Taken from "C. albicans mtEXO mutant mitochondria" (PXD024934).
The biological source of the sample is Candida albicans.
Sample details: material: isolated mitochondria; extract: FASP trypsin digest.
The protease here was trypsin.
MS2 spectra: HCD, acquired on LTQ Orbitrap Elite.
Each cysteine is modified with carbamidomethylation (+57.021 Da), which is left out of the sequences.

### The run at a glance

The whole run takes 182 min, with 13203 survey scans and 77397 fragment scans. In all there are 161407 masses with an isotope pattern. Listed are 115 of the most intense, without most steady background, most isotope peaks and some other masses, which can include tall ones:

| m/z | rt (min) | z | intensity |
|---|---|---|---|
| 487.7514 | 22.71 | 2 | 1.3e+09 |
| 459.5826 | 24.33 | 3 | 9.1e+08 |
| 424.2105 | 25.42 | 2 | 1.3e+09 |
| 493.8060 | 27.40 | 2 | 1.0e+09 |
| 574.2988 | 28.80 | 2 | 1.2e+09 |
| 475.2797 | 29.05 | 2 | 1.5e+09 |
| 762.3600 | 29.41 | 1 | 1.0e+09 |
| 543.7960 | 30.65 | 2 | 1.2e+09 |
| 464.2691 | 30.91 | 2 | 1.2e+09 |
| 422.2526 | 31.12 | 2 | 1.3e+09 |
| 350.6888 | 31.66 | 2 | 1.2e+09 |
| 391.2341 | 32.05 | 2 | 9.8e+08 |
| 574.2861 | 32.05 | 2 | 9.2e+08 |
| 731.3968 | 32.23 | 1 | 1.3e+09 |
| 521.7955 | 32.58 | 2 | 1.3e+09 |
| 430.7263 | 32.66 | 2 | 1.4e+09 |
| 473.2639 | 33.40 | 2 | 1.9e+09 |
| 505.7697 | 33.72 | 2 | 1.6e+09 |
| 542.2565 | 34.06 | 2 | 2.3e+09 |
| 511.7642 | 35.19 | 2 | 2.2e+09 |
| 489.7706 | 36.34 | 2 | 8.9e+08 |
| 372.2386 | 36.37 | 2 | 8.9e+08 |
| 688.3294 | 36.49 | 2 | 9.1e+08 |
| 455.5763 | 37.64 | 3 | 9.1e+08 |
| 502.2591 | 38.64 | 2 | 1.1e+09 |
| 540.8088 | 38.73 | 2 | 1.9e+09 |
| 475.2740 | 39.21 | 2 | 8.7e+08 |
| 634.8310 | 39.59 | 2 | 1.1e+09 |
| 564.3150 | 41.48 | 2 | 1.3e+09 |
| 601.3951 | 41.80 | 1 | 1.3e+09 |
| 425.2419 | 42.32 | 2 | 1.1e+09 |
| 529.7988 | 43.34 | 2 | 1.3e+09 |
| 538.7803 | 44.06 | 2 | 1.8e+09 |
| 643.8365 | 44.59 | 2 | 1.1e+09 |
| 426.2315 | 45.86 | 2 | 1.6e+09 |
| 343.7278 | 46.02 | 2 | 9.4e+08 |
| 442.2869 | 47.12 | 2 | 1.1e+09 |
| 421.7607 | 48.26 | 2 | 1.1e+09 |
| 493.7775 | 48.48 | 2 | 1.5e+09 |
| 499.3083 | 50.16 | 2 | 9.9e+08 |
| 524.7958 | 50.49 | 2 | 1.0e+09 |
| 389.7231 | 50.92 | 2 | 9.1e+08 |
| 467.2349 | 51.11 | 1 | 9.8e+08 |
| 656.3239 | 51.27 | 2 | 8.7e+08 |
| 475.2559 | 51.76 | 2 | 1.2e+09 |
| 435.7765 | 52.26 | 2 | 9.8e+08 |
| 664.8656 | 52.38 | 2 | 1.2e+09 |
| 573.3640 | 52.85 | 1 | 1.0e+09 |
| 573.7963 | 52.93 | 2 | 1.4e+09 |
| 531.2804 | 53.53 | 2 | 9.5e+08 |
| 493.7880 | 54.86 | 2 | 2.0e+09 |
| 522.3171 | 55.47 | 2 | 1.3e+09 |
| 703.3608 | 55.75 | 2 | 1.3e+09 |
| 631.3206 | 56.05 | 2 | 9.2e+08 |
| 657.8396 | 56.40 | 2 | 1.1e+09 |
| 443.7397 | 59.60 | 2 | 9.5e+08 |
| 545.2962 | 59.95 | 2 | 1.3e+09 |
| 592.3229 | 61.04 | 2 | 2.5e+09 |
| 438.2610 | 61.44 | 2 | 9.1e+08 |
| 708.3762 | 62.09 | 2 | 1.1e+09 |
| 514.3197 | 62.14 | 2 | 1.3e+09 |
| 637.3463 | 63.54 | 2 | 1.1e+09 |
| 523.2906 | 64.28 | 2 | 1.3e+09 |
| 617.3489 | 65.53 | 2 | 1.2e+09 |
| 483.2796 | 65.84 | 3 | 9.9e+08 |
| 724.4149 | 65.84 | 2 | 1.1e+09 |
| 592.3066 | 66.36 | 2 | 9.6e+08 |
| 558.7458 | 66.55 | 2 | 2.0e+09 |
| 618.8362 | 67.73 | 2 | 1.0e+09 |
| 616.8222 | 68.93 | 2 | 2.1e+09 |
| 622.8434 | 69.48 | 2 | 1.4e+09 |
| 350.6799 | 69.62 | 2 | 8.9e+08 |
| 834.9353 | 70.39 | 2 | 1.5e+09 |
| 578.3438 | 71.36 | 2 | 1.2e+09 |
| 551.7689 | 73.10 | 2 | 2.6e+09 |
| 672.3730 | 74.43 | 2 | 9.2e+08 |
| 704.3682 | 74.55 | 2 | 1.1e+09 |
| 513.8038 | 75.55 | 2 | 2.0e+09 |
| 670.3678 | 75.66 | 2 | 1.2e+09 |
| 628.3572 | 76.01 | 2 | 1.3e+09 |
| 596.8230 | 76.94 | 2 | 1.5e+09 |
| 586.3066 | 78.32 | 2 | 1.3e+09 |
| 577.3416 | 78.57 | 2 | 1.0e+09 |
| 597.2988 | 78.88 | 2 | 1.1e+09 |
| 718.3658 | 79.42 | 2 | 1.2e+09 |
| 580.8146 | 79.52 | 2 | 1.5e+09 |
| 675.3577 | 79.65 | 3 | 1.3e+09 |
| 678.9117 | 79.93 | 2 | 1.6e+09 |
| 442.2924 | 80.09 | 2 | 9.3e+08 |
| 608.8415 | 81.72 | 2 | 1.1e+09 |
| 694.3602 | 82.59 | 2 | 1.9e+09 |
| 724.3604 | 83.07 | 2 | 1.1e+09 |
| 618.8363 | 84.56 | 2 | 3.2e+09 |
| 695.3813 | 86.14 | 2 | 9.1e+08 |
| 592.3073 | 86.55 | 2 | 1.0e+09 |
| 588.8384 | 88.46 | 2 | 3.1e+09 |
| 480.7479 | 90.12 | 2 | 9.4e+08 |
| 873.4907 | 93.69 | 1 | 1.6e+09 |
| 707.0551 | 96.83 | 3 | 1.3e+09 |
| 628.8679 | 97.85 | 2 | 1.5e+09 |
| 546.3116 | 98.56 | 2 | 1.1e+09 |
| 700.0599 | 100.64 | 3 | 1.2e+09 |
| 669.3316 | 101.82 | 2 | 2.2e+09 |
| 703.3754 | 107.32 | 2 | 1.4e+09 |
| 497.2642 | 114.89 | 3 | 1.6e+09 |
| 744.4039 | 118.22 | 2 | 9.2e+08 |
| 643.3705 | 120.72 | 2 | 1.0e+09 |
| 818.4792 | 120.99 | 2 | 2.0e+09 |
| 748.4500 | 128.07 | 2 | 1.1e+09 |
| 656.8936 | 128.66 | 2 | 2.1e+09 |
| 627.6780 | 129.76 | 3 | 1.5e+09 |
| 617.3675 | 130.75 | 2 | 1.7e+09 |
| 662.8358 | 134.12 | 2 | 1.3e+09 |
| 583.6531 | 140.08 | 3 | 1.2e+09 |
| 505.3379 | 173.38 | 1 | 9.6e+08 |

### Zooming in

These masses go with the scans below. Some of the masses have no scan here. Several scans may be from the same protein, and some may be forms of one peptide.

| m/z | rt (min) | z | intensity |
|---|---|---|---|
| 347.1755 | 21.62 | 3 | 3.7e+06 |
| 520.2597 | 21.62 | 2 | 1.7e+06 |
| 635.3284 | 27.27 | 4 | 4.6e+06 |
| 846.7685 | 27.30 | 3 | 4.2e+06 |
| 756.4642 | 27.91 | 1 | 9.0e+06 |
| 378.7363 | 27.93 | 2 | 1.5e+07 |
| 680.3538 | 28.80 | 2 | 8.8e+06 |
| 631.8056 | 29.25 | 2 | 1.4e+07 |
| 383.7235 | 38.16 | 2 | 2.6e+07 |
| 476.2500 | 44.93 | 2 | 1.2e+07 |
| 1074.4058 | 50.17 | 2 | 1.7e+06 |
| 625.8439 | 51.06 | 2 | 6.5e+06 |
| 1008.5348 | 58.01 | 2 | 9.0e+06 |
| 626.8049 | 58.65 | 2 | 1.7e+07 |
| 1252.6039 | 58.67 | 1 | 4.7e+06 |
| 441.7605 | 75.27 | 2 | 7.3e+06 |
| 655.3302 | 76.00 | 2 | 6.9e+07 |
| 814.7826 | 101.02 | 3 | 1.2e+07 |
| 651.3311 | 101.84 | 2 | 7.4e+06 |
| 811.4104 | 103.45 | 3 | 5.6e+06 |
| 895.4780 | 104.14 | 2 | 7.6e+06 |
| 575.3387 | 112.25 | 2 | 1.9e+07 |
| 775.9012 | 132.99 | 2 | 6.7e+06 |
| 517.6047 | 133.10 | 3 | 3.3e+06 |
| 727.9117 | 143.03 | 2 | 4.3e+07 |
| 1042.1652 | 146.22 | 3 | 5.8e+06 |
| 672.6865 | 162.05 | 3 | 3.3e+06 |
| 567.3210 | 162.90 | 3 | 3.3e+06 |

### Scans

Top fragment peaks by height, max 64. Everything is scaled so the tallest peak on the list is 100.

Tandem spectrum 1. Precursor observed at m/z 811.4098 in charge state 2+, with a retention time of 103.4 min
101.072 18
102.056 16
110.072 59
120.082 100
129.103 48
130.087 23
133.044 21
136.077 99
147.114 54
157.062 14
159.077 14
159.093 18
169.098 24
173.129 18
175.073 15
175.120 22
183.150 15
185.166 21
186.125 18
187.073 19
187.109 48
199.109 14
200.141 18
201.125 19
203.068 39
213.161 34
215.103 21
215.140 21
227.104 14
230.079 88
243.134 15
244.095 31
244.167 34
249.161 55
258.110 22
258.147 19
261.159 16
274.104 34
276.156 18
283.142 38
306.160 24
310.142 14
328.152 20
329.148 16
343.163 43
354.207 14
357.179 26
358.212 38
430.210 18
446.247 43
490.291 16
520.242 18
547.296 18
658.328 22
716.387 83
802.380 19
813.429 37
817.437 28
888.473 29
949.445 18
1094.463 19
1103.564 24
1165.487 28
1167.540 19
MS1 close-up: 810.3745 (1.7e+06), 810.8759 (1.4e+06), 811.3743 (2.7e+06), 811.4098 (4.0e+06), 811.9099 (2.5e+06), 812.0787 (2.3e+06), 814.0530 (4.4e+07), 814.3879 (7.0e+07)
Match: DVSSTGEWIVTPAMK as its M+1 isotope
Chance of being right: 60%
Lower-ranked matches: NDIDEAFLRRM(+15.99)PK as its M+1 isotope (10%)
Source protein: Cta3p (CTA3, A0A1D8PF53), if the peptide is right
Interpreted peaks, taking the likeliest candidate:
  147.114 y_1
  446.247 y_4
  547.296 y_5
  215.103 b_2
  129.103 y_1-18
  130.087 y_1-17
  187.109 a_2
  802.380 p-17^2+
  102.056 imm(E)
  159.093 imm(W)

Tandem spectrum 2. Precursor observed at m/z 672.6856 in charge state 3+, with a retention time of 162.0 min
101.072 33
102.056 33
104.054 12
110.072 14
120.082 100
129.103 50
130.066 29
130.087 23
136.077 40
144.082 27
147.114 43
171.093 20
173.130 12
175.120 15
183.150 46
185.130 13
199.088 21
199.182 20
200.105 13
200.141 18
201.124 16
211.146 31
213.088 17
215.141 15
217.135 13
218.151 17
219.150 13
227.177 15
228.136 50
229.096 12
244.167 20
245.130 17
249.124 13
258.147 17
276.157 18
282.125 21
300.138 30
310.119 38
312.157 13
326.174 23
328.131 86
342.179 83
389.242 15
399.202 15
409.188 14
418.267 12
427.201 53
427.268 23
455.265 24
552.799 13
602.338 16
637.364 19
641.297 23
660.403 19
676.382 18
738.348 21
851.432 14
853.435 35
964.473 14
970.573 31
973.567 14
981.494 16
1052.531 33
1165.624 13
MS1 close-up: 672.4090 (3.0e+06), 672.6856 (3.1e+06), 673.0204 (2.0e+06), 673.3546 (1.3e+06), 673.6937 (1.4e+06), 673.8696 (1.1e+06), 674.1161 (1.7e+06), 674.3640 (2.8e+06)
Match: QVSDIQN(+0.98)SSVPVQSQSIAK
Chance of being right: 20%
Lower-ranked matches: QVSDIQNSSVPVQSQSIAK as its M+1 isotope (10%); QVSDIQ(+0.98)NSSVPVQSQSIAK (5%)
Source protein: Cta3p (CTA3, A0A1D8PF53), if the peptide is right
Interpreted peaks, taking the likeliest candidate:
  147.114 y_1
  218.151 y_2
  418.267 y_4
  228.136 b_2
  129.103 y_1-18
  130.087 y_1-17
  201.124 y_2-17
  101.072 a_1
  200.141 a_2

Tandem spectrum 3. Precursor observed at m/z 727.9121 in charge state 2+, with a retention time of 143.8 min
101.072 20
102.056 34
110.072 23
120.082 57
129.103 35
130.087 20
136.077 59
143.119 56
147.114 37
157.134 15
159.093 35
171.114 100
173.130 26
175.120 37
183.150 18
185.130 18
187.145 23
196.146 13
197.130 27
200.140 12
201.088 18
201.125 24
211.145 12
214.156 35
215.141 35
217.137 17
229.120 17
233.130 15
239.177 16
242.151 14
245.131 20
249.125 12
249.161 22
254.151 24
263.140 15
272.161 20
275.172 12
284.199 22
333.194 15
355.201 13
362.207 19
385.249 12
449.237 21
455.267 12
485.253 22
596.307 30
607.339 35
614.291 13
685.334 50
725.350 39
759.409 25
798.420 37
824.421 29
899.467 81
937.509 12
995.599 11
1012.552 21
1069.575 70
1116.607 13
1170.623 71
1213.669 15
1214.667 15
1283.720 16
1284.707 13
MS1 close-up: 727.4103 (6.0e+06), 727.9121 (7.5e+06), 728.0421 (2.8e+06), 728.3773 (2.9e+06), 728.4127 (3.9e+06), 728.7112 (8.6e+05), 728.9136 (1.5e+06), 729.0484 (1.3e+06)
Match: VALTGLTIAEYFR as its M+1 isotope
Chance of being right: 90%
Source protein: ATP synthase subunit beta (ATP2, A0A1D8PKZ9)
Interpreted peaks:
  175.120 y_1
  485.253 y_3
  685.334 y_5
  798.420 y_6
  899.467 y_7
  1012.552 y_8
  1069.575 y_9
  1170.623 y_10
  171.114 b_2
  284.199 b_3
  385.249 b_4
  143.119 a_2
  157.134 AL-28 internal
  185.130 AL internal
  187.145 LT-28 internal
  197.130 LT-18 internal
  201.088 AE internal
  215.141 LT internal
  254.151 LTG-18 internal
  272.161 LTG internal
  102.056 imm(E)
  120.082 imm(F)
  136.077 imm(Y)
Probable co-eluting peptide: IYGLNNIQAEELVEFSSGAK (3+, m/z 728.04): y_1 147.114, y_3 275.172, y_4 362.207, y_5 449.237, y_6 596.307, y_7 725.350, y_8 824.421, y_9 937.509

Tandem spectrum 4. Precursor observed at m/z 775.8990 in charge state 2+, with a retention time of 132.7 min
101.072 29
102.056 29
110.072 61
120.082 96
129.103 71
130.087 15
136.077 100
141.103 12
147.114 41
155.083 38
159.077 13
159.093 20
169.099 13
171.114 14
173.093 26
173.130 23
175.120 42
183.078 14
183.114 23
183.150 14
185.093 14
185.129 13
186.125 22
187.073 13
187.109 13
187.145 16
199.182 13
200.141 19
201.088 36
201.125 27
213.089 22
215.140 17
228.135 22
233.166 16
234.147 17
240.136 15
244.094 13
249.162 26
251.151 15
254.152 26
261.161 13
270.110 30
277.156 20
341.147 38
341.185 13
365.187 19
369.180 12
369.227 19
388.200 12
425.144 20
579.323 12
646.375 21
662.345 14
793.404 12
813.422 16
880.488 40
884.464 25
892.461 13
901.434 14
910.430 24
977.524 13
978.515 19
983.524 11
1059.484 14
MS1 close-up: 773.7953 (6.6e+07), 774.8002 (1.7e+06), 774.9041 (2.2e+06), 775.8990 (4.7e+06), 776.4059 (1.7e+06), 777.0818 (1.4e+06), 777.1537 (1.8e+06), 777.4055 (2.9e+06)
Match: LNPDQVASFLMTSK
Chance of being right: 98%
Source protein: Cta3p (CTA3, A0A1D8PF53)
Interpreted peaks:
  147.114 y_1
  234.147 y_2
  579.323 y_5
  813.422 y_7
  884.464 y_8
  983.524 y_9
  662.345 y_12^2+
  228.135 b_2
  129.103 y_1-18
  130.087 y_1-17
  200.141 a_2
  101.072 imm(Q)
  120.082 imm(F)

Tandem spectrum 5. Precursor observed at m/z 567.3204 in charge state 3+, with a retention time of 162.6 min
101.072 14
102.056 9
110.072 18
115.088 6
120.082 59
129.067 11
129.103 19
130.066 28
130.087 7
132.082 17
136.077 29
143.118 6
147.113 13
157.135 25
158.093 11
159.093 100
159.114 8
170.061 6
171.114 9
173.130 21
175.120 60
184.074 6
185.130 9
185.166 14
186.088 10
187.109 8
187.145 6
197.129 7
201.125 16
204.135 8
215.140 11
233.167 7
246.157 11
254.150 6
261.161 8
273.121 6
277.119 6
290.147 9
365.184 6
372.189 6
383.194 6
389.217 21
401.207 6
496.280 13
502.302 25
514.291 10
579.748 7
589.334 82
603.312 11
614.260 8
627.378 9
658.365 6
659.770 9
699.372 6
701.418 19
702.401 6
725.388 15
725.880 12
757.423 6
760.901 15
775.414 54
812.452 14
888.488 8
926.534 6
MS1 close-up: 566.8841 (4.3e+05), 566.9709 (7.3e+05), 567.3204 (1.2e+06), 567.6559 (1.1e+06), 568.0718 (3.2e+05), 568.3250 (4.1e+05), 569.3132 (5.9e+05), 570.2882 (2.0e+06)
Match: LPTTTLGQIWSLVDR
Chance of being right: 98%
Source protein: Cta3p (CTA3, A0A1D8PF53)
Interpreted peaks:
  175.120 y_1
  290.147 y_2
  389.217 y_3
  502.302 y_4
  589.334 y_5
  775.414 y_6
  514.291 b_5
  627.378 b_6
  812.452 b_8
  158.093 y_1-17
  273.121 y_2-17
  372.189 y_3-17
  496.280 b_5-18
  143.118 LG-28 internal
  171.114 LG internal
  173.130 SL-28 internal
  186.088 GQ internal
  187.145 TL-28 internal
  197.129 TL-18 internal
  201.125 SL internal
  215.140 TL internal
  401.207 PTTT internal
  101.072 imm(Q)
  159.093 imm(W)

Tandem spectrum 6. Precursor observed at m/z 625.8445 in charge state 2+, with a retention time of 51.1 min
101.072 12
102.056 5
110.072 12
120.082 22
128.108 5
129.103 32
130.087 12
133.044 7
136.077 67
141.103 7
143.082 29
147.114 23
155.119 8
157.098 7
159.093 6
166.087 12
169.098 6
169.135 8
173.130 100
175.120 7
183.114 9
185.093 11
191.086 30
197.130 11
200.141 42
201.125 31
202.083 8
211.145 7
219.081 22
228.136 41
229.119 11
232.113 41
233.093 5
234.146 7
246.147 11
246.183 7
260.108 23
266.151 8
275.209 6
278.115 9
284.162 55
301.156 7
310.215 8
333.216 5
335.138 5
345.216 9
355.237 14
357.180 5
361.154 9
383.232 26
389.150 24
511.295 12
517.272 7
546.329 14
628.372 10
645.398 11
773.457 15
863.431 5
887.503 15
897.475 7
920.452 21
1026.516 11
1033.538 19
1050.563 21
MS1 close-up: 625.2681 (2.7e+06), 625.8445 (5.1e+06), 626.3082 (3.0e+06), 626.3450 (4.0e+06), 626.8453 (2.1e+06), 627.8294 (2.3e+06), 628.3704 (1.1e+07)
Match: TVYNGAVSNVVK
Chance of being right: 99%
Source protein: ABC transporter domain-containing protein (CAALFM_C406910WA, Q5A0X6)
Interpreted peaks:
  147.114 y_1
  246.183 y_2
  546.329 y_5
  645.398 y_6
  773.457 y_8
  887.503 y_9
  1050.563 y_10
  201.125 b_2
  129.103 y_1-18
  130.087 y_1-17
  628.372 y_6-17
  1033.538 y_10-17
  517.272 y_10-17^2+
  183.114 b_2-18
  173.130 a_2
  228.136 GAV internal
  335.138 YNG internal
  136.077 imm(Y)

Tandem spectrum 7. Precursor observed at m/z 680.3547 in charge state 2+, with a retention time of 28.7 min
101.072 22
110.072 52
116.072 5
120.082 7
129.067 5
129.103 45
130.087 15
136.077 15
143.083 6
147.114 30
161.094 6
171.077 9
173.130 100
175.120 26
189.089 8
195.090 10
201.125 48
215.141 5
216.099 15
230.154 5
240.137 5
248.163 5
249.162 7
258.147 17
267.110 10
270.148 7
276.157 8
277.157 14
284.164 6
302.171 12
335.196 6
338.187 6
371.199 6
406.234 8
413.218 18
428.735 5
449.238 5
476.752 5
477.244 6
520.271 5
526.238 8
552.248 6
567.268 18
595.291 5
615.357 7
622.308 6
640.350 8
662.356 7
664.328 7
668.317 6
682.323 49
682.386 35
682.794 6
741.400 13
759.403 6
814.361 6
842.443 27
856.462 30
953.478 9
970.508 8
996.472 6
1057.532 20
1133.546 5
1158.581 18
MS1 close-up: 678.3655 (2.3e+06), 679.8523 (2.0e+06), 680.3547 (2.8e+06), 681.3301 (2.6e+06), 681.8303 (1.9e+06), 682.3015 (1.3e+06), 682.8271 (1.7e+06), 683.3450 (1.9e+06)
Match: SLTSQTTNLHEK as its M+1 isotope
Chance of being right: 99%
Source protein: Cta3p (CTA3, A0A1D8PF53)
Interpreted peaks:
  147.114 y_1
  276.157 y_2
  413.218 y_3
  640.350 y_5
  741.400 y_6
  371.199 y_6^2+
  842.443 y_7
  970.508 y_8
  1057.532 y_9
  1158.581 y_10
  201.125 b_2
  302.171 b_3
  129.103 y_1-18
  130.087 y_1-17
  258.147 y_2-18
  953.478 y_8-17
  476.752 y_8-18^2+
  477.244 y_8-17^2+
  520.271 y_9-18^2+
  284.164 b_3-18
  173.130 a_2
  161.094 TS-28 internal
  171.077 TS-18 internal
  189.089 TS internal
  215.141 LT internal
  216.099 SQ internal
  267.110 HE internal
  101.072 imm(Q)
  110.072 imm(H)

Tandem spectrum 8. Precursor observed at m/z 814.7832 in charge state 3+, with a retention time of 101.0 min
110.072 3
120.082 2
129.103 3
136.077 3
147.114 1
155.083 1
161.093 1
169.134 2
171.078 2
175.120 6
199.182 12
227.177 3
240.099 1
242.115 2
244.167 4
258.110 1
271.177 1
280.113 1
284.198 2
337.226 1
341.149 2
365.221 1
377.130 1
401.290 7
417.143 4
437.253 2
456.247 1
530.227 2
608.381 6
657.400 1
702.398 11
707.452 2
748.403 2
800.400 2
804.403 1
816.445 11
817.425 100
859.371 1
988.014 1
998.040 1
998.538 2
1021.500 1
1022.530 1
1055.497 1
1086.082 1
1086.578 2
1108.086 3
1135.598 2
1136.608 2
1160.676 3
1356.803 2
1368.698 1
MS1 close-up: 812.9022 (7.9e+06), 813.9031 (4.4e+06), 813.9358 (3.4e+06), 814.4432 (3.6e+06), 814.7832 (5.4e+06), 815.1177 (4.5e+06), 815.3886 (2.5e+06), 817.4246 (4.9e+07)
Match: LIGYTQSGQHPVPGLADVPGPLPK as its M+1 isotope
Chance of being right: 90%
Source protein: Cta3p (CTA3, A0A1D8PF53)
Interpreted peaks:
  147.114 y_1
  244.167 y_2
  608.381 y_6
  707.452 y_7
  1160.676 y_12
  1356.803 y_14
  998.040 y_20^2+
  1108.086 y_22^2+
  227.177 b_2
  284.198 b_3
  129.103 y_1-18
  199.182 a_2
  110.072 imm(H)
  136.077 imm(Y)
  998.538 y_20^2+ M+1

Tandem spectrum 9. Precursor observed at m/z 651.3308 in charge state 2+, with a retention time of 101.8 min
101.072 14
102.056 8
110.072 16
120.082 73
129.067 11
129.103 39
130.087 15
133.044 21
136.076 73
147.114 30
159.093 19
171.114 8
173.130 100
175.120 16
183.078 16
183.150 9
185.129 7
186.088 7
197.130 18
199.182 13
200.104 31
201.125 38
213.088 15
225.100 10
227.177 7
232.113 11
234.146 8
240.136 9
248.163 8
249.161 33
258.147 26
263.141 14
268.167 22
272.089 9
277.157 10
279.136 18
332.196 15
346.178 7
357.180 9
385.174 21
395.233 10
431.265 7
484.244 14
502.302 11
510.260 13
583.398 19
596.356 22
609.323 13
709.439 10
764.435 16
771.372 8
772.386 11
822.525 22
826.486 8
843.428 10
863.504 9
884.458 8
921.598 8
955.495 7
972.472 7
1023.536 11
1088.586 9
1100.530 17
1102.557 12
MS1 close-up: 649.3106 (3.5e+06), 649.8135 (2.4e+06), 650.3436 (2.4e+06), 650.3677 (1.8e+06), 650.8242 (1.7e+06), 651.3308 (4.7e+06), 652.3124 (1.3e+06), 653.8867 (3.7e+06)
Match: AQFALANFYEK
Chance of being right: 90%
Source protein: Chs4p (CHS4, A0A1D8PK97)
Interpreted peaks:
  147.114 y_1
  771.372 y_6
  884.458 y_7
  955.495 y_8
  1102.557 y_9
  200.104 b_2
  129.103 y_1-18
  130.087 y_1-17
  258.147 y_2-18
  183.078 b_2-17
  332.196 FAL internal
  101.072 imm(Q)
  102.056 imm(E)
  120.082 imm(F)
  136.076 imm(Y)
Probable co-eluting peptide: SLGAEAYVDFTK (2+, m/z 650.83): b_2 201.125, y_2 248.163, y_3 395.233, y_4 510.260, y_7 843.428, y_8 972.472, y_10 1100.530

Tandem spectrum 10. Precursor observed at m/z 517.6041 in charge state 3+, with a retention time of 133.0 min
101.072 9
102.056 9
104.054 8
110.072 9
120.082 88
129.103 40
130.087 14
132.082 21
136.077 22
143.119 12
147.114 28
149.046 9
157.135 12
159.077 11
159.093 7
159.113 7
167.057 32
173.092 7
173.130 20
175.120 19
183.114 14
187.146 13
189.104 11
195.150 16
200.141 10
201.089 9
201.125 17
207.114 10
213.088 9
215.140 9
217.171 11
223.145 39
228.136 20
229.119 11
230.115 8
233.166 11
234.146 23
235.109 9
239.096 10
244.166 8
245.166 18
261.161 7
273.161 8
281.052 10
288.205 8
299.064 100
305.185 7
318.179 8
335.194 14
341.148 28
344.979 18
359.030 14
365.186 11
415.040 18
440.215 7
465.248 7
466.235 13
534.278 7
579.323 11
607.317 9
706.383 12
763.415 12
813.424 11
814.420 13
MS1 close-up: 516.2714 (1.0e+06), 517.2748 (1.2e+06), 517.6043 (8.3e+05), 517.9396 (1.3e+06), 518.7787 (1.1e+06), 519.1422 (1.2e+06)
Same neutral mass as scan 4, in a different charge state and at about the same time. Recurring here: that scan's b_2, y_1, y_2, y_5 and y_7.
Match: LNPDQVASFLMTSK
Chance of being right: 99%
Source protein: Cta3p (CTA3, A0A1D8PF53)
Interpreted peaks:
  147.114 y_1
  234.146 y_2
  335.194 y_3
  466.235 y_4
  579.323 y_5
  813.424 y_7
  228.136 b_2
  440.215 b_4
  129.103 y_1-18
  130.087 y_1-17
  200.141 a_2
  341.148 PDQ internal
  101.072 imm(Q)
  104.054 imm(M)
  120.082 imm(F)

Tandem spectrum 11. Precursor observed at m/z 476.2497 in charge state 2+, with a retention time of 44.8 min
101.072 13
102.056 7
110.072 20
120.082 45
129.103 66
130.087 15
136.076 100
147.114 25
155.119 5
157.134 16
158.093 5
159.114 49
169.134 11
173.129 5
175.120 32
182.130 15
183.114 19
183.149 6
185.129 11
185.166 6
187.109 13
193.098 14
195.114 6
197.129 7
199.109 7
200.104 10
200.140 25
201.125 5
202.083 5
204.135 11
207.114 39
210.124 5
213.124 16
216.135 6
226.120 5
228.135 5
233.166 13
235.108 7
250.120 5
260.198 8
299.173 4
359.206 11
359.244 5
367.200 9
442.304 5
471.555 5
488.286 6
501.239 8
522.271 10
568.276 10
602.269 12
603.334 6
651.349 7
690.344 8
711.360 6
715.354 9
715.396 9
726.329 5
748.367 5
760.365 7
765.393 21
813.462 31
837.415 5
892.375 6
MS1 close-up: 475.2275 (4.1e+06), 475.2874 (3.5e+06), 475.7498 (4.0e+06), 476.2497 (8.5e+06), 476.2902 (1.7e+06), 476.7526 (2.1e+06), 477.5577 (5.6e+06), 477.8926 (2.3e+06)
Match: SVNYEALR
Chance of being right: 85%
Source protein: Cta3p (CTA3, A0A1D8PF53)
Interpreted peaks:
  175.120 y_1
  359.244 y_3
  488.286 y_4
  651.349 y_5
  765.393 y_6
  187.109 b_2
  158.093 y_1-17
  748.367 y_6-17
  159.114 a_2
  102.056 imm(E)
  136.076 imm(Y)

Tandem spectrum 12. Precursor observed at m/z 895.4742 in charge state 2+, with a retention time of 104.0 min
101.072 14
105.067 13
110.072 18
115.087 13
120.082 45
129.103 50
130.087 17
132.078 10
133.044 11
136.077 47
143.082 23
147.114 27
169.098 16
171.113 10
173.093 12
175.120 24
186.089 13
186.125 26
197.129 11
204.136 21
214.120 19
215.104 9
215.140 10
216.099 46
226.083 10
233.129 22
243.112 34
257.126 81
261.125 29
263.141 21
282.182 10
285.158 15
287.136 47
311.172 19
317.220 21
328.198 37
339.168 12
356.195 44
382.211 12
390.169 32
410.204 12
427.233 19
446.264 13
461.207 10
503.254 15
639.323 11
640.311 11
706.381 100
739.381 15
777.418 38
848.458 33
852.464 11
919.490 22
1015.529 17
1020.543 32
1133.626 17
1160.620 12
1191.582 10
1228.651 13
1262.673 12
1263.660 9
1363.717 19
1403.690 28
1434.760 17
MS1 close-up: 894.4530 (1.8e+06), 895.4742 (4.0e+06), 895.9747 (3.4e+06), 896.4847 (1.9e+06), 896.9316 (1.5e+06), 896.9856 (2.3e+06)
Match: AANVATELTAAAPYELGK
Chance of being right: 99%
Source protein: Chs4p (CHS4, A0A1D8PK97)
Interpreted peaks:
  147.114 y_1
  204.136 y_2
  317.220 y_3
  446.264 y_4
  706.381 y_6
  777.418 y_7
  848.458 y_8
  919.490 y_9
  1020.543 y_10
  1133.626 y_11
  1262.673 y_12
  1363.717 y_13
  1434.760 y_14
  143.082 b_2
  257.126 b_3
  356.195 b_4
  427.233 b_5
  129.103 y_1-18
  130.087 y_1-17
  186.125 y_2-18
  339.168 b_4-17
  410.204 b_5-17
  115.087 a_2
  328.198 a_4
  169.098 AP internal
  171.113 VA internal
  173.093 AT internal
  186.089 AN internal
  197.129 LT-18 internal
  214.120 NV internal
  215.140 LT internal
  233.129 PY-28 internal
  261.125 PY internal
  285.158 ANV internal
  311.172 AAAP internal
  390.169 PYE internal
  461.207 APYE internal
  503.254 PYEL internal
  136.077 imm(Y)

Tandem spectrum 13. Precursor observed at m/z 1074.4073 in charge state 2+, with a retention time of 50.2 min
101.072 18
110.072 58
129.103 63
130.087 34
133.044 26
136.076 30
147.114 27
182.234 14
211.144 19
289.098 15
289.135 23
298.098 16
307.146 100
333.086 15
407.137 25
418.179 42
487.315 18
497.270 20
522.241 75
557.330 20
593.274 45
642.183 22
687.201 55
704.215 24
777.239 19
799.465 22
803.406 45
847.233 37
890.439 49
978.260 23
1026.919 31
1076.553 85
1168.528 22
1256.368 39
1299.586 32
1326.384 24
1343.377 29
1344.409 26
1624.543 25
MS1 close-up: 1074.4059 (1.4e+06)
Match: CGDGCHCMYDSPLASQCK as its M+2 isotope
Chance of being right: 99%
Source protein: ABC transporter domain-containing protein (CAALFM_C406910WA, Q5A0X6)
Interpreted peaks:
  147.114 y_1
  307.146 y_2
  522.241 y_4
  593.274 y_5
  803.406 y_7
  890.439 y_8
  1168.528 y_10
  1299.586 y_11
  333.086 b_3
  687.201 b_6
  847.233 b_7
  978.260 b_8
  1256.368 b_10
  1343.377 b_11
  1624.543 b_14
  129.103 y_1-18
  130.087 y_1-17
  289.135 y_2-18
  418.179 y_3-17
  133.044 a_1
  211.144 PL internal
  289.098 QC internal
  298.098 CH internal
  101.072 imm(Q)
  110.072 imm(H)
  136.076 imm(Y)

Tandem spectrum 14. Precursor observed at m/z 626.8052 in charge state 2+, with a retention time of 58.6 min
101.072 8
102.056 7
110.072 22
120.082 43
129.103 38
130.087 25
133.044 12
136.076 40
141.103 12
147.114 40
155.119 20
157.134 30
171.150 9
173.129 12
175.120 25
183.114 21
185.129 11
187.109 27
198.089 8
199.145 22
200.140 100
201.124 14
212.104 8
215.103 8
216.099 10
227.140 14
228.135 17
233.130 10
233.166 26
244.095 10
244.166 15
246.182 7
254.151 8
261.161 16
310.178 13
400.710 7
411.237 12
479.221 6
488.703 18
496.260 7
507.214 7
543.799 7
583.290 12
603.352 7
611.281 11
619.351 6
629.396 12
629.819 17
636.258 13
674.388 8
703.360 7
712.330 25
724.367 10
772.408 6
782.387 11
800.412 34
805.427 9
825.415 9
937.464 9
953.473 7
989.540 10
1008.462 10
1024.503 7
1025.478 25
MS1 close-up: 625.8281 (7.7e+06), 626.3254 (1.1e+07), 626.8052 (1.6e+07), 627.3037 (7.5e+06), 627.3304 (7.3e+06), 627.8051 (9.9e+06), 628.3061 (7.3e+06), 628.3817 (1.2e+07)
Match: NINEAQSWYK
Chance of being right: 99%
Source protein: Chs4p (CHS4, A0A1D8PK97)
Interpreted peaks:
  147.114 y_1
  310.178 y_2
  496.260 y_3
  583.290 y_4
  782.387 y_6
  1025.478 y_8
  228.135 b_2
  129.103 y_1-18
  130.087 y_1-17
  200.140 a_2
  101.072 imm(Q)
  102.056 imm(E)
  136.076 imm(Y)

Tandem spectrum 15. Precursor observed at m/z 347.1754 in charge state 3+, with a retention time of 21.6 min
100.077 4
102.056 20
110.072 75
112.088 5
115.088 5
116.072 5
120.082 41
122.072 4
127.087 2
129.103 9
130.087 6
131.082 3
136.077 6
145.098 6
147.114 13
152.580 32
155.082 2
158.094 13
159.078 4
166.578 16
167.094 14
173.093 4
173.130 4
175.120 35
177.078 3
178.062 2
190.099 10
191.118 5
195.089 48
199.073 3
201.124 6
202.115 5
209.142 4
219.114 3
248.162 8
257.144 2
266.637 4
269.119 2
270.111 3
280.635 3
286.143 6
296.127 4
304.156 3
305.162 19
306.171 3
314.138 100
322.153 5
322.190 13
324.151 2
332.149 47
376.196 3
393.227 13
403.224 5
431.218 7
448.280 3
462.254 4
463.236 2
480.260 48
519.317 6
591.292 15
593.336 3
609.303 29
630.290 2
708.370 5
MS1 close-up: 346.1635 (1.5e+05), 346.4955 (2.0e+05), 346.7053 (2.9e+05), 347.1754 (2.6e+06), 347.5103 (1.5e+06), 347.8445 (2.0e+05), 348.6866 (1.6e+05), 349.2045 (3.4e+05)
Match: HGHVESAFR
Chance of being right: 99%
Source protein: Chs4p (CHS4, A0A1D8PK97)
Interpreted peaks:
  175.120 y_1
  322.190 y_2
  393.227 y_3
  480.260 y_4
  609.303 y_5
  708.370 y_6
  195.089 b_2
  332.149 b_3
  166.578 b_3^2+
  431.218 b_4
  280.635 b_5^2+
  324.151 b_6^2+
  158.094 y_1-17
  305.162 y_2-17
  463.236 y_4-17
  591.292 y_5-18
  177.078 b_2-18
  314.138 b_3-18
  167.094 a_2
  304.156 a_3
  403.224 a_4
  131.082 SA-28 internal
  159.078 SA internal
  191.118 AF-28 internal
  219.114 AF internal
  102.056 imm(E)
  110.072 imm(H)
  112.088 imm(R-17)
  120.082 imm(F)

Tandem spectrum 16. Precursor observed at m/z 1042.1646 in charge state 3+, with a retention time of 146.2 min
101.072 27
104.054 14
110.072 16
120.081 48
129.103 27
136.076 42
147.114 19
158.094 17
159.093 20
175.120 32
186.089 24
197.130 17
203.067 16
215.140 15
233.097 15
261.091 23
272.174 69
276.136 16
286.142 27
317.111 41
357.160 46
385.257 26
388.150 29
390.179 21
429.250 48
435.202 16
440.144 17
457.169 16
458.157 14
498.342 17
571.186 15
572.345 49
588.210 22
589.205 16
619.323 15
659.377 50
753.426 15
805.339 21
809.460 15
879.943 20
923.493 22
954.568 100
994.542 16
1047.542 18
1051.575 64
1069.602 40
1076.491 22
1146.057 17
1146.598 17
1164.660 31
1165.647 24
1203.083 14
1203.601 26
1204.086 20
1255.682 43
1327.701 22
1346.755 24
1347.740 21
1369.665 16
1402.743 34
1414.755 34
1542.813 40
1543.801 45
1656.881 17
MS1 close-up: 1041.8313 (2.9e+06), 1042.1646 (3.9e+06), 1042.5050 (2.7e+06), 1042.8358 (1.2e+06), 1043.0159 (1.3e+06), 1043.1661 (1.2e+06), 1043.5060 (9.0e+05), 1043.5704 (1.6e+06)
Match: SDNASMIDFNQNMIQSYLGANSSHLLPR as its M+1 isotope
Chance of being right: 55%
Lower-ranked matches: SDNASMIDFNQNMIQ(+0.98)SYLGANSSHLLPR (15%); SDNASMIDFNQN(+0.98)MIQSYLGANSSHLLPR (10%); SDNASMIDFN(+0.98)QNMIQSYLGANSSHLLPR (10%)
Source protein: Chs4p (CHS4, A0A1D8PK97)
Interpreted peaks, taking the likeliest candidate:
  175.120 y_1
  272.174 y_2
  385.257 y_3
  498.342 y_4
  809.460 y_7
  923.493 y_8
  994.542 y_9
  1051.575 y_10
  1164.660 y_11
  1327.701 y_12
  1414.755 y_13
  1542.813 y_14
  1203.083 y_21^2+
  203.067 b_2
  317.111 b_3
  388.150 b_4
  158.094 y_1-17
  457.169 b_5-18
  458.157 b_5-17
  588.210 b_6-18
  589.205 b_6-17
  390.179 FNQ internal
  101.072 imm(Q)
  104.054 imm(M)
  110.072 imm(H)
  120.081 imm(F)
  136.076 imm(Y)

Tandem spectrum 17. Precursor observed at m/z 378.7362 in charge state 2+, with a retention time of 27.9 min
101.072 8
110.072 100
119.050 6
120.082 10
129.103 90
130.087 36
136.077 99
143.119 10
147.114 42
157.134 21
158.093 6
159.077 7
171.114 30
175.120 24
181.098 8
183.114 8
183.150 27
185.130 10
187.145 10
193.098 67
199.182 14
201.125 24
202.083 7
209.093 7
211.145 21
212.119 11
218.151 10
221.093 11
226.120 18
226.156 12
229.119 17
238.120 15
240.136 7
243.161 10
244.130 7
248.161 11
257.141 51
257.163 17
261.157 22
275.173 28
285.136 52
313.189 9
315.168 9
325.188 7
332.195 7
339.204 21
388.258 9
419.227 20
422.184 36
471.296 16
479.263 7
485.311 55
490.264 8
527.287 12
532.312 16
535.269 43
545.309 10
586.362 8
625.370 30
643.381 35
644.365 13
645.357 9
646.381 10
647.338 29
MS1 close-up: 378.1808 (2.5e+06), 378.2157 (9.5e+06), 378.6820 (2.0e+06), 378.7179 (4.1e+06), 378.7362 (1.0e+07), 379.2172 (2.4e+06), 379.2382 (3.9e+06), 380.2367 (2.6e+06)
Match: IGTPIQK
Chance of being right: 99%
Source protein: ABC transporter domain-containing protein (CAALFM_C406910WA, Q5A0X6)
Interpreted peaks:
  147.114 y_1
  275.173 y_2
  388.258 y_3
  485.311 y_4
  243.161 y_4^2+
  586.362 y_5
  643.381 y_6
  171.114 b_2
  129.103 y_1-18
  130.087 y_1-17
  257.163 y_2-18
  625.370 y_6-18
  313.189 y_6-18^2+
  143.119 a_2
  339.204 PIQ internal
  101.072 imm(Q)

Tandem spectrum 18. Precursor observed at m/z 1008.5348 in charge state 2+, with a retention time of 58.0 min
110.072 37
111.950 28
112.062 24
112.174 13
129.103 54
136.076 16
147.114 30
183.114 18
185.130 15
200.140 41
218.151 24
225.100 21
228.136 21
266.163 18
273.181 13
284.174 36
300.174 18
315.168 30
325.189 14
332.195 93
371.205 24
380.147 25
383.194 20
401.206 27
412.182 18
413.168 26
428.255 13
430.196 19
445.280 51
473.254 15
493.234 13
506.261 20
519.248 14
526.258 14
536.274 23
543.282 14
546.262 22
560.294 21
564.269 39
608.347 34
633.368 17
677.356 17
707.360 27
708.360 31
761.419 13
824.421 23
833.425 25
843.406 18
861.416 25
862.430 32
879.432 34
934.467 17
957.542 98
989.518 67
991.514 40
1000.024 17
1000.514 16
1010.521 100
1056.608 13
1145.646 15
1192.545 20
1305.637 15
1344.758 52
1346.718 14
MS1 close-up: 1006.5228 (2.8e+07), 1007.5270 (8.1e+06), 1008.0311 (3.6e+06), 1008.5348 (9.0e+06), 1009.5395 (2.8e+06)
Match: QVSDIQNSSVPVQSQSIAK as its M+1 isotope
Chance of being right: 95%
Source protein: Cta3p (CTA3, A0A1D8PF53)
Interpreted peaks:
  147.114 y_1
  218.151 y_2
  761.419 y_7
  957.542 y_9
  1056.608 y_10
  228.136 b_2
  315.168 b_3
  430.196 b_4
  543.282 b_5
  129.103 y_1-18
  412.182 b_4-18
  413.168 b_4-17
  526.258 b_5-17
  200.140 a_2
  325.189 PVQ internal

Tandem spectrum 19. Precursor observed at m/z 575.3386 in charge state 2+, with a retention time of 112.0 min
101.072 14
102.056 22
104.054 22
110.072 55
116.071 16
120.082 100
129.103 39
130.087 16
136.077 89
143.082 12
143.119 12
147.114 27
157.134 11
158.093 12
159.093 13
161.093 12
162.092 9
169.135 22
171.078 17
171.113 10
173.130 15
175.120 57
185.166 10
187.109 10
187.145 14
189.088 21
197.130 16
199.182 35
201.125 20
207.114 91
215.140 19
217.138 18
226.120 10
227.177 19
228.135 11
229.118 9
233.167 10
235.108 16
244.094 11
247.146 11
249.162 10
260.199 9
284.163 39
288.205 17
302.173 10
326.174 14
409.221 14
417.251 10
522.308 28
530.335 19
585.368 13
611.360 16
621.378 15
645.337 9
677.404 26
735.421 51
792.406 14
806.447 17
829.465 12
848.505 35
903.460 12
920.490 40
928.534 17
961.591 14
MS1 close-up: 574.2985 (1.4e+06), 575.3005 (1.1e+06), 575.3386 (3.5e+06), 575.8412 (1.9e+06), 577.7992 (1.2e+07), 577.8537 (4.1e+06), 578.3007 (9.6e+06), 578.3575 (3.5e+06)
Match: STLLNVLAYR
Chance of being right: 99%
Source protein: ABC transporter domain-containing protein (CAALFM_C406910WA, Q5A0X6)
Interpreted peaks:
  175.120 y_1
  409.221 y_3
  522.308 y_4
  621.378 y_5
  735.421 y_6
  848.505 y_7
  961.591 y_8
  189.088 b_2
  302.173 b_3
  158.093 y_1-17
  171.078 b_2-18
  284.163 b_3-18
  161.093 a_2
  136.077 imm(Y)

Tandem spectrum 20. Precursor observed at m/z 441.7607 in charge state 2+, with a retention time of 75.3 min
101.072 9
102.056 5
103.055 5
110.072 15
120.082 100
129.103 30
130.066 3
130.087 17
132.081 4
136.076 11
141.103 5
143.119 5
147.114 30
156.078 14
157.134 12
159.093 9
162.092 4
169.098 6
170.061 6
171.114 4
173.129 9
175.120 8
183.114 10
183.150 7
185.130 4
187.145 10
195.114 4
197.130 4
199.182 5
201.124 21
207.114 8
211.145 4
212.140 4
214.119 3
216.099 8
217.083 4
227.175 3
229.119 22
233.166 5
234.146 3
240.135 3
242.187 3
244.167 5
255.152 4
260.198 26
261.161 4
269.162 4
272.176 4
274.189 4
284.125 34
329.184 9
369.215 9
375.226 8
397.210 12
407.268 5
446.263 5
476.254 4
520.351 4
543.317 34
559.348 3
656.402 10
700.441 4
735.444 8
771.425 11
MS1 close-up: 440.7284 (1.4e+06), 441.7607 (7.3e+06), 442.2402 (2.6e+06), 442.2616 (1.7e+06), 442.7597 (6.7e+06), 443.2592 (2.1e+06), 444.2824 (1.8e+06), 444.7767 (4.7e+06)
Match: FSQLFIK
Chance of being right: 98%
Source protein: Cta3p (CTA3, A0A1D8PF53)
Interpreted peaks:
  147.114 y_1
  260.198 y_2
  407.268 y_3
  520.351 y_4
  735.444 y_6
  476.254 b_4
  129.103 y_1-18
  130.087 y_1-17
  242.187 y_2-18
  207.114 a_2
  329.184 SQL internal
  101.072 imm(Q)
  120.082 imm(F)

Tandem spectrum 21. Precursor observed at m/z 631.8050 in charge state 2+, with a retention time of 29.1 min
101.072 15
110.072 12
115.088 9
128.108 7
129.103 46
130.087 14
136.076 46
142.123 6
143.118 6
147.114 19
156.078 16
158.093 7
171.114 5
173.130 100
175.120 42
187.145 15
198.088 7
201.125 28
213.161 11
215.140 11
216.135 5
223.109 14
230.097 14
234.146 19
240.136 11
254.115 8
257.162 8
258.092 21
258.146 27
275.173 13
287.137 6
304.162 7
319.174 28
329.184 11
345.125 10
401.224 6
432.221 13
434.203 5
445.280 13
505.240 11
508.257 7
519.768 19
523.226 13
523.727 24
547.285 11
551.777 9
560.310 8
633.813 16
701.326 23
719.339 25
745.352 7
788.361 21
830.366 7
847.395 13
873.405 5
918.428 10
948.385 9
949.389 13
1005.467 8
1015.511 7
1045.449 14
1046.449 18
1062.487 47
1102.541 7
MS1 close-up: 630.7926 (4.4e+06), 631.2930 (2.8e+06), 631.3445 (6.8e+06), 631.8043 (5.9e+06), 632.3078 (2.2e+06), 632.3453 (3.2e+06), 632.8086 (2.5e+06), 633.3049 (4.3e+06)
Match: TVGSAQGDLDGSR
Chance of being right: 99%
Source protein: Cta3p (CTA3, A0A1D8PF53)
Interpreted peaks:
  175.120 y_1
  319.174 y_3
  434.203 y_4
  547.285 y_5
  719.339 y_7
  847.395 y_8
  918.428 y_9
  1005.467 y_10
  1062.487 y_11
  201.125 b_2
  258.146 b_3
  158.093 y_1-17
  701.326 y_7-18
  830.366 y_8-17
  1045.449 y_11-17
  240.136 b_3-18
  173.130 a_2
  287.137 SAQ internal
  101.072 imm(Q)

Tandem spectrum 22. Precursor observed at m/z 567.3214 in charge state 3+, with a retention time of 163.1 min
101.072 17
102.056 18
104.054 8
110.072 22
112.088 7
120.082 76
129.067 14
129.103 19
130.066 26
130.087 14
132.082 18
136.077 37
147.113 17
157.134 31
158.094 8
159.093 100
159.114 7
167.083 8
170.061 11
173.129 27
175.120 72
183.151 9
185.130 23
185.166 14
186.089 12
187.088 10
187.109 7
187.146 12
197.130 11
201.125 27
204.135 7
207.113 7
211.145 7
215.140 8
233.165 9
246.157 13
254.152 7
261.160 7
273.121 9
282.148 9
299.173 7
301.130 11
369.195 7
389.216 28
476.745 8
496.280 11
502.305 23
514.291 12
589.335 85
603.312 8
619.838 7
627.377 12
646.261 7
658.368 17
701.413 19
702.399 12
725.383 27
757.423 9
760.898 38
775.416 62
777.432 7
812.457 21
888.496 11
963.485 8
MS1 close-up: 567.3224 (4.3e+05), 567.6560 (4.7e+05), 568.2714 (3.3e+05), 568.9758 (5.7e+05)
The same precursor as scan 5. Recurring here: scan 5's b_5, b_6, b_8, y_1, y_3, y_4, y_5 and y_6.
Match: LPTTTLGQIWSLVDR
Chance of being right: 99%
Source protein: Cta3p (CTA3, A0A1D8PF53)
Interpreted peaks:
  175.120 y_1
  389.216 y_3
  502.305 y_4
  589.335 y_5
  775.416 y_6
  888.496 y_7
  211.145 b_2
  514.291 b_5
  627.377 b_6
  812.457 b_8
  158.094 y_1-17
  273.121 y_2-17
  496.280 b_5-18
  183.151 a_2
  299.173 LGQ internal
  101.072 imm(Q)
  112.088 imm(R-17)
  159.093 imm(W)

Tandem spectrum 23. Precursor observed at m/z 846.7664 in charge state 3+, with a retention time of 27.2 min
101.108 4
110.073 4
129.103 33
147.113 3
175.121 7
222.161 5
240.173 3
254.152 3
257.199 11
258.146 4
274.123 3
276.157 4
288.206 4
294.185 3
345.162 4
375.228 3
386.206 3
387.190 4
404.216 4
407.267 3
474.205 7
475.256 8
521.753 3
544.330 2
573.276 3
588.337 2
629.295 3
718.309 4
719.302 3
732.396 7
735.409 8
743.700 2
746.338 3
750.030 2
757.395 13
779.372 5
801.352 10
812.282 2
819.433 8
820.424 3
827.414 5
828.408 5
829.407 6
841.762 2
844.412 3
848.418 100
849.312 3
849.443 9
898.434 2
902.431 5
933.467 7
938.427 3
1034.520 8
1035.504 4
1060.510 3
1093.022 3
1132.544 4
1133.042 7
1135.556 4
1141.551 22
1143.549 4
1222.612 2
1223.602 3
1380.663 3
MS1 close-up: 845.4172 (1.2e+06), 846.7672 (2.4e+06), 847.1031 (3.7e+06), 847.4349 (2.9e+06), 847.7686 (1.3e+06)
Match: KKPPVIHNEDGTSTTNSGSLAQEK
Chance of being right: 99%
Source protein: Chs4p (CHS4, A0A1D8PK97)
Interpreted peaks:
  147.113 y_1
  276.157 y_2
  404.216 y_3
  475.256 y_4
  588.337 y_5
  732.396 y_7
  819.433 y_8
  933.467 y_9
  1034.520 y_10
  1135.556 y_11
  1222.612 y_12
  1380.663 y_14
  938.427 y_18^2+
  1093.022 y_21^2+
  1141.551 y_22^2+
  257.199 b_2
  129.103 b_2^2+
  258.146 y_2-18
  386.206 y_3-18
  387.190 y_3-17
  1035.504 y_20-18^2+
  1132.544 y_22-18^2+
  1133.042 y_22-17^2+
  240.173 b_2-17
  101.108 a_1
  294.185 PPV internal
  407.267 PPVI internal
  544.330 PPVIH internal
  110.073 imm(H)

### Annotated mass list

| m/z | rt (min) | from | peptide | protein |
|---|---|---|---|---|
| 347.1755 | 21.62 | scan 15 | HGHVESAFR | CHS4 |
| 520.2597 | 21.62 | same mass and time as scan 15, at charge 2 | HGHVESAFR | CHS4 |
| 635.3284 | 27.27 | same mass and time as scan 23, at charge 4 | KKPPVIHNEDGTSTTNSGSLAQEK | CHS4 |
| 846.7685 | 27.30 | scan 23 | KKPPVIHNEDGTSTTNSGSLAQEK | CHS4 |
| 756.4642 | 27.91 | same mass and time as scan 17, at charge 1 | IGTPIQK | ABC transporter domain-containing protein (Q5A0X6) |
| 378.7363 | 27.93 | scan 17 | IGTPIQK | ABC transporter domain-containing protein (Q5A0X6) |
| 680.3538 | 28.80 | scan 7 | SLTSQTTNLHEK as its M+1 isotope | CTA3 |
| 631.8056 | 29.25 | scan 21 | TVGSAQGDLDGSR | CTA3 |
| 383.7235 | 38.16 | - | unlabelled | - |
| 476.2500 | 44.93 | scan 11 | SVNYEALR | CTA3 |
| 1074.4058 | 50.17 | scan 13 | CGDGCHCMYDSPLASQCK as its M+2 isotope | ABC transporter domain-containing protein (Q5A0X6) |
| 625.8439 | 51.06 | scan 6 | TVYNGAVSNVVK | ABC transporter domain-containing protein (Q5A0X6) |
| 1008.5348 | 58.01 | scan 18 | QVSDIQNSSVPVQSQSIAK as its M+1 isotope | CTA3 |
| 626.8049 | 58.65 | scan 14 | NINEAQSWYK | CHS4 |
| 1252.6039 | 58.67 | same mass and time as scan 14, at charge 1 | NINEAQSWYK | CHS4 |
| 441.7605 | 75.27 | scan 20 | FSQLFIK | CTA3 |
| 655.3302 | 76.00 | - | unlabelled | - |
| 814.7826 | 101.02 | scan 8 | LIGYTQSGQHPVPGLADVPGPLPK as its M+1 isotope | CTA3 |
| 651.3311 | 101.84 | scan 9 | AQFALANFYEK | CHS4 |
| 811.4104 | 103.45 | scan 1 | DVSSTGEWIVTPAMK as its M+1 isotope (uncertain) | CTA3, if the peptide is right |
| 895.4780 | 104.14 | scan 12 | AANVATELTAAAPYELGK | CHS4 |
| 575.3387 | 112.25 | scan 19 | STLLNVLAYR | ABC transporter domain-containing protein (Q5A0X6) |
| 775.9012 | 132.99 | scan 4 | LNPDQVASFLMTSK | CTA3 |
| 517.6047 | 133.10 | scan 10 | LNPDQVASFLMTSK | CTA3 |
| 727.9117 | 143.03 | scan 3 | VALTGLTIAEYFR as its M+1 isotope | ATP2 |
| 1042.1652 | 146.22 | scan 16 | SDNASMIDFNQNMIQSYLGANSSHLLPR as its M+1 isotope (modification uncertain) | CHS4 |
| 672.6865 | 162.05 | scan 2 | QVSDIQN(+0.98)SSVPVQSQSIAK (only a guess) | CTA3, if the peptide is right |
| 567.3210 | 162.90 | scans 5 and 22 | LPTTTLGQIWSLVDR | CTA3 |

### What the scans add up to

- Scans 4, 5, 7, 8, 10, 11, 18, 20, 21 and 22: 8 peptides of Cta3p (CTA3, A0A1D8PF53). These scans cover residues 82-105, 156-175, 185-199, 313-326, 411-429, 542-549 and 634-645 of its 1296 residues. Scans 1 and 2 may belong here too.
- Scans 6, 13, 17 and 19: 4 peptides of ABC transporter domain-containing protein (CAALFM_C406910WA, Q5A0X6). These scans cover residues 46-55, 137-143, 224-235 and 519-536 of its 579 residues.
- Scans 9, 12, 14, 15, 16 and 23: 6 peptides of Chs4p (CHS4, A0A1D8PK97). These scans cover residues 262-289, 471-479, 545-562, 668-678, 685-694 and 723-746 of its 751 residues.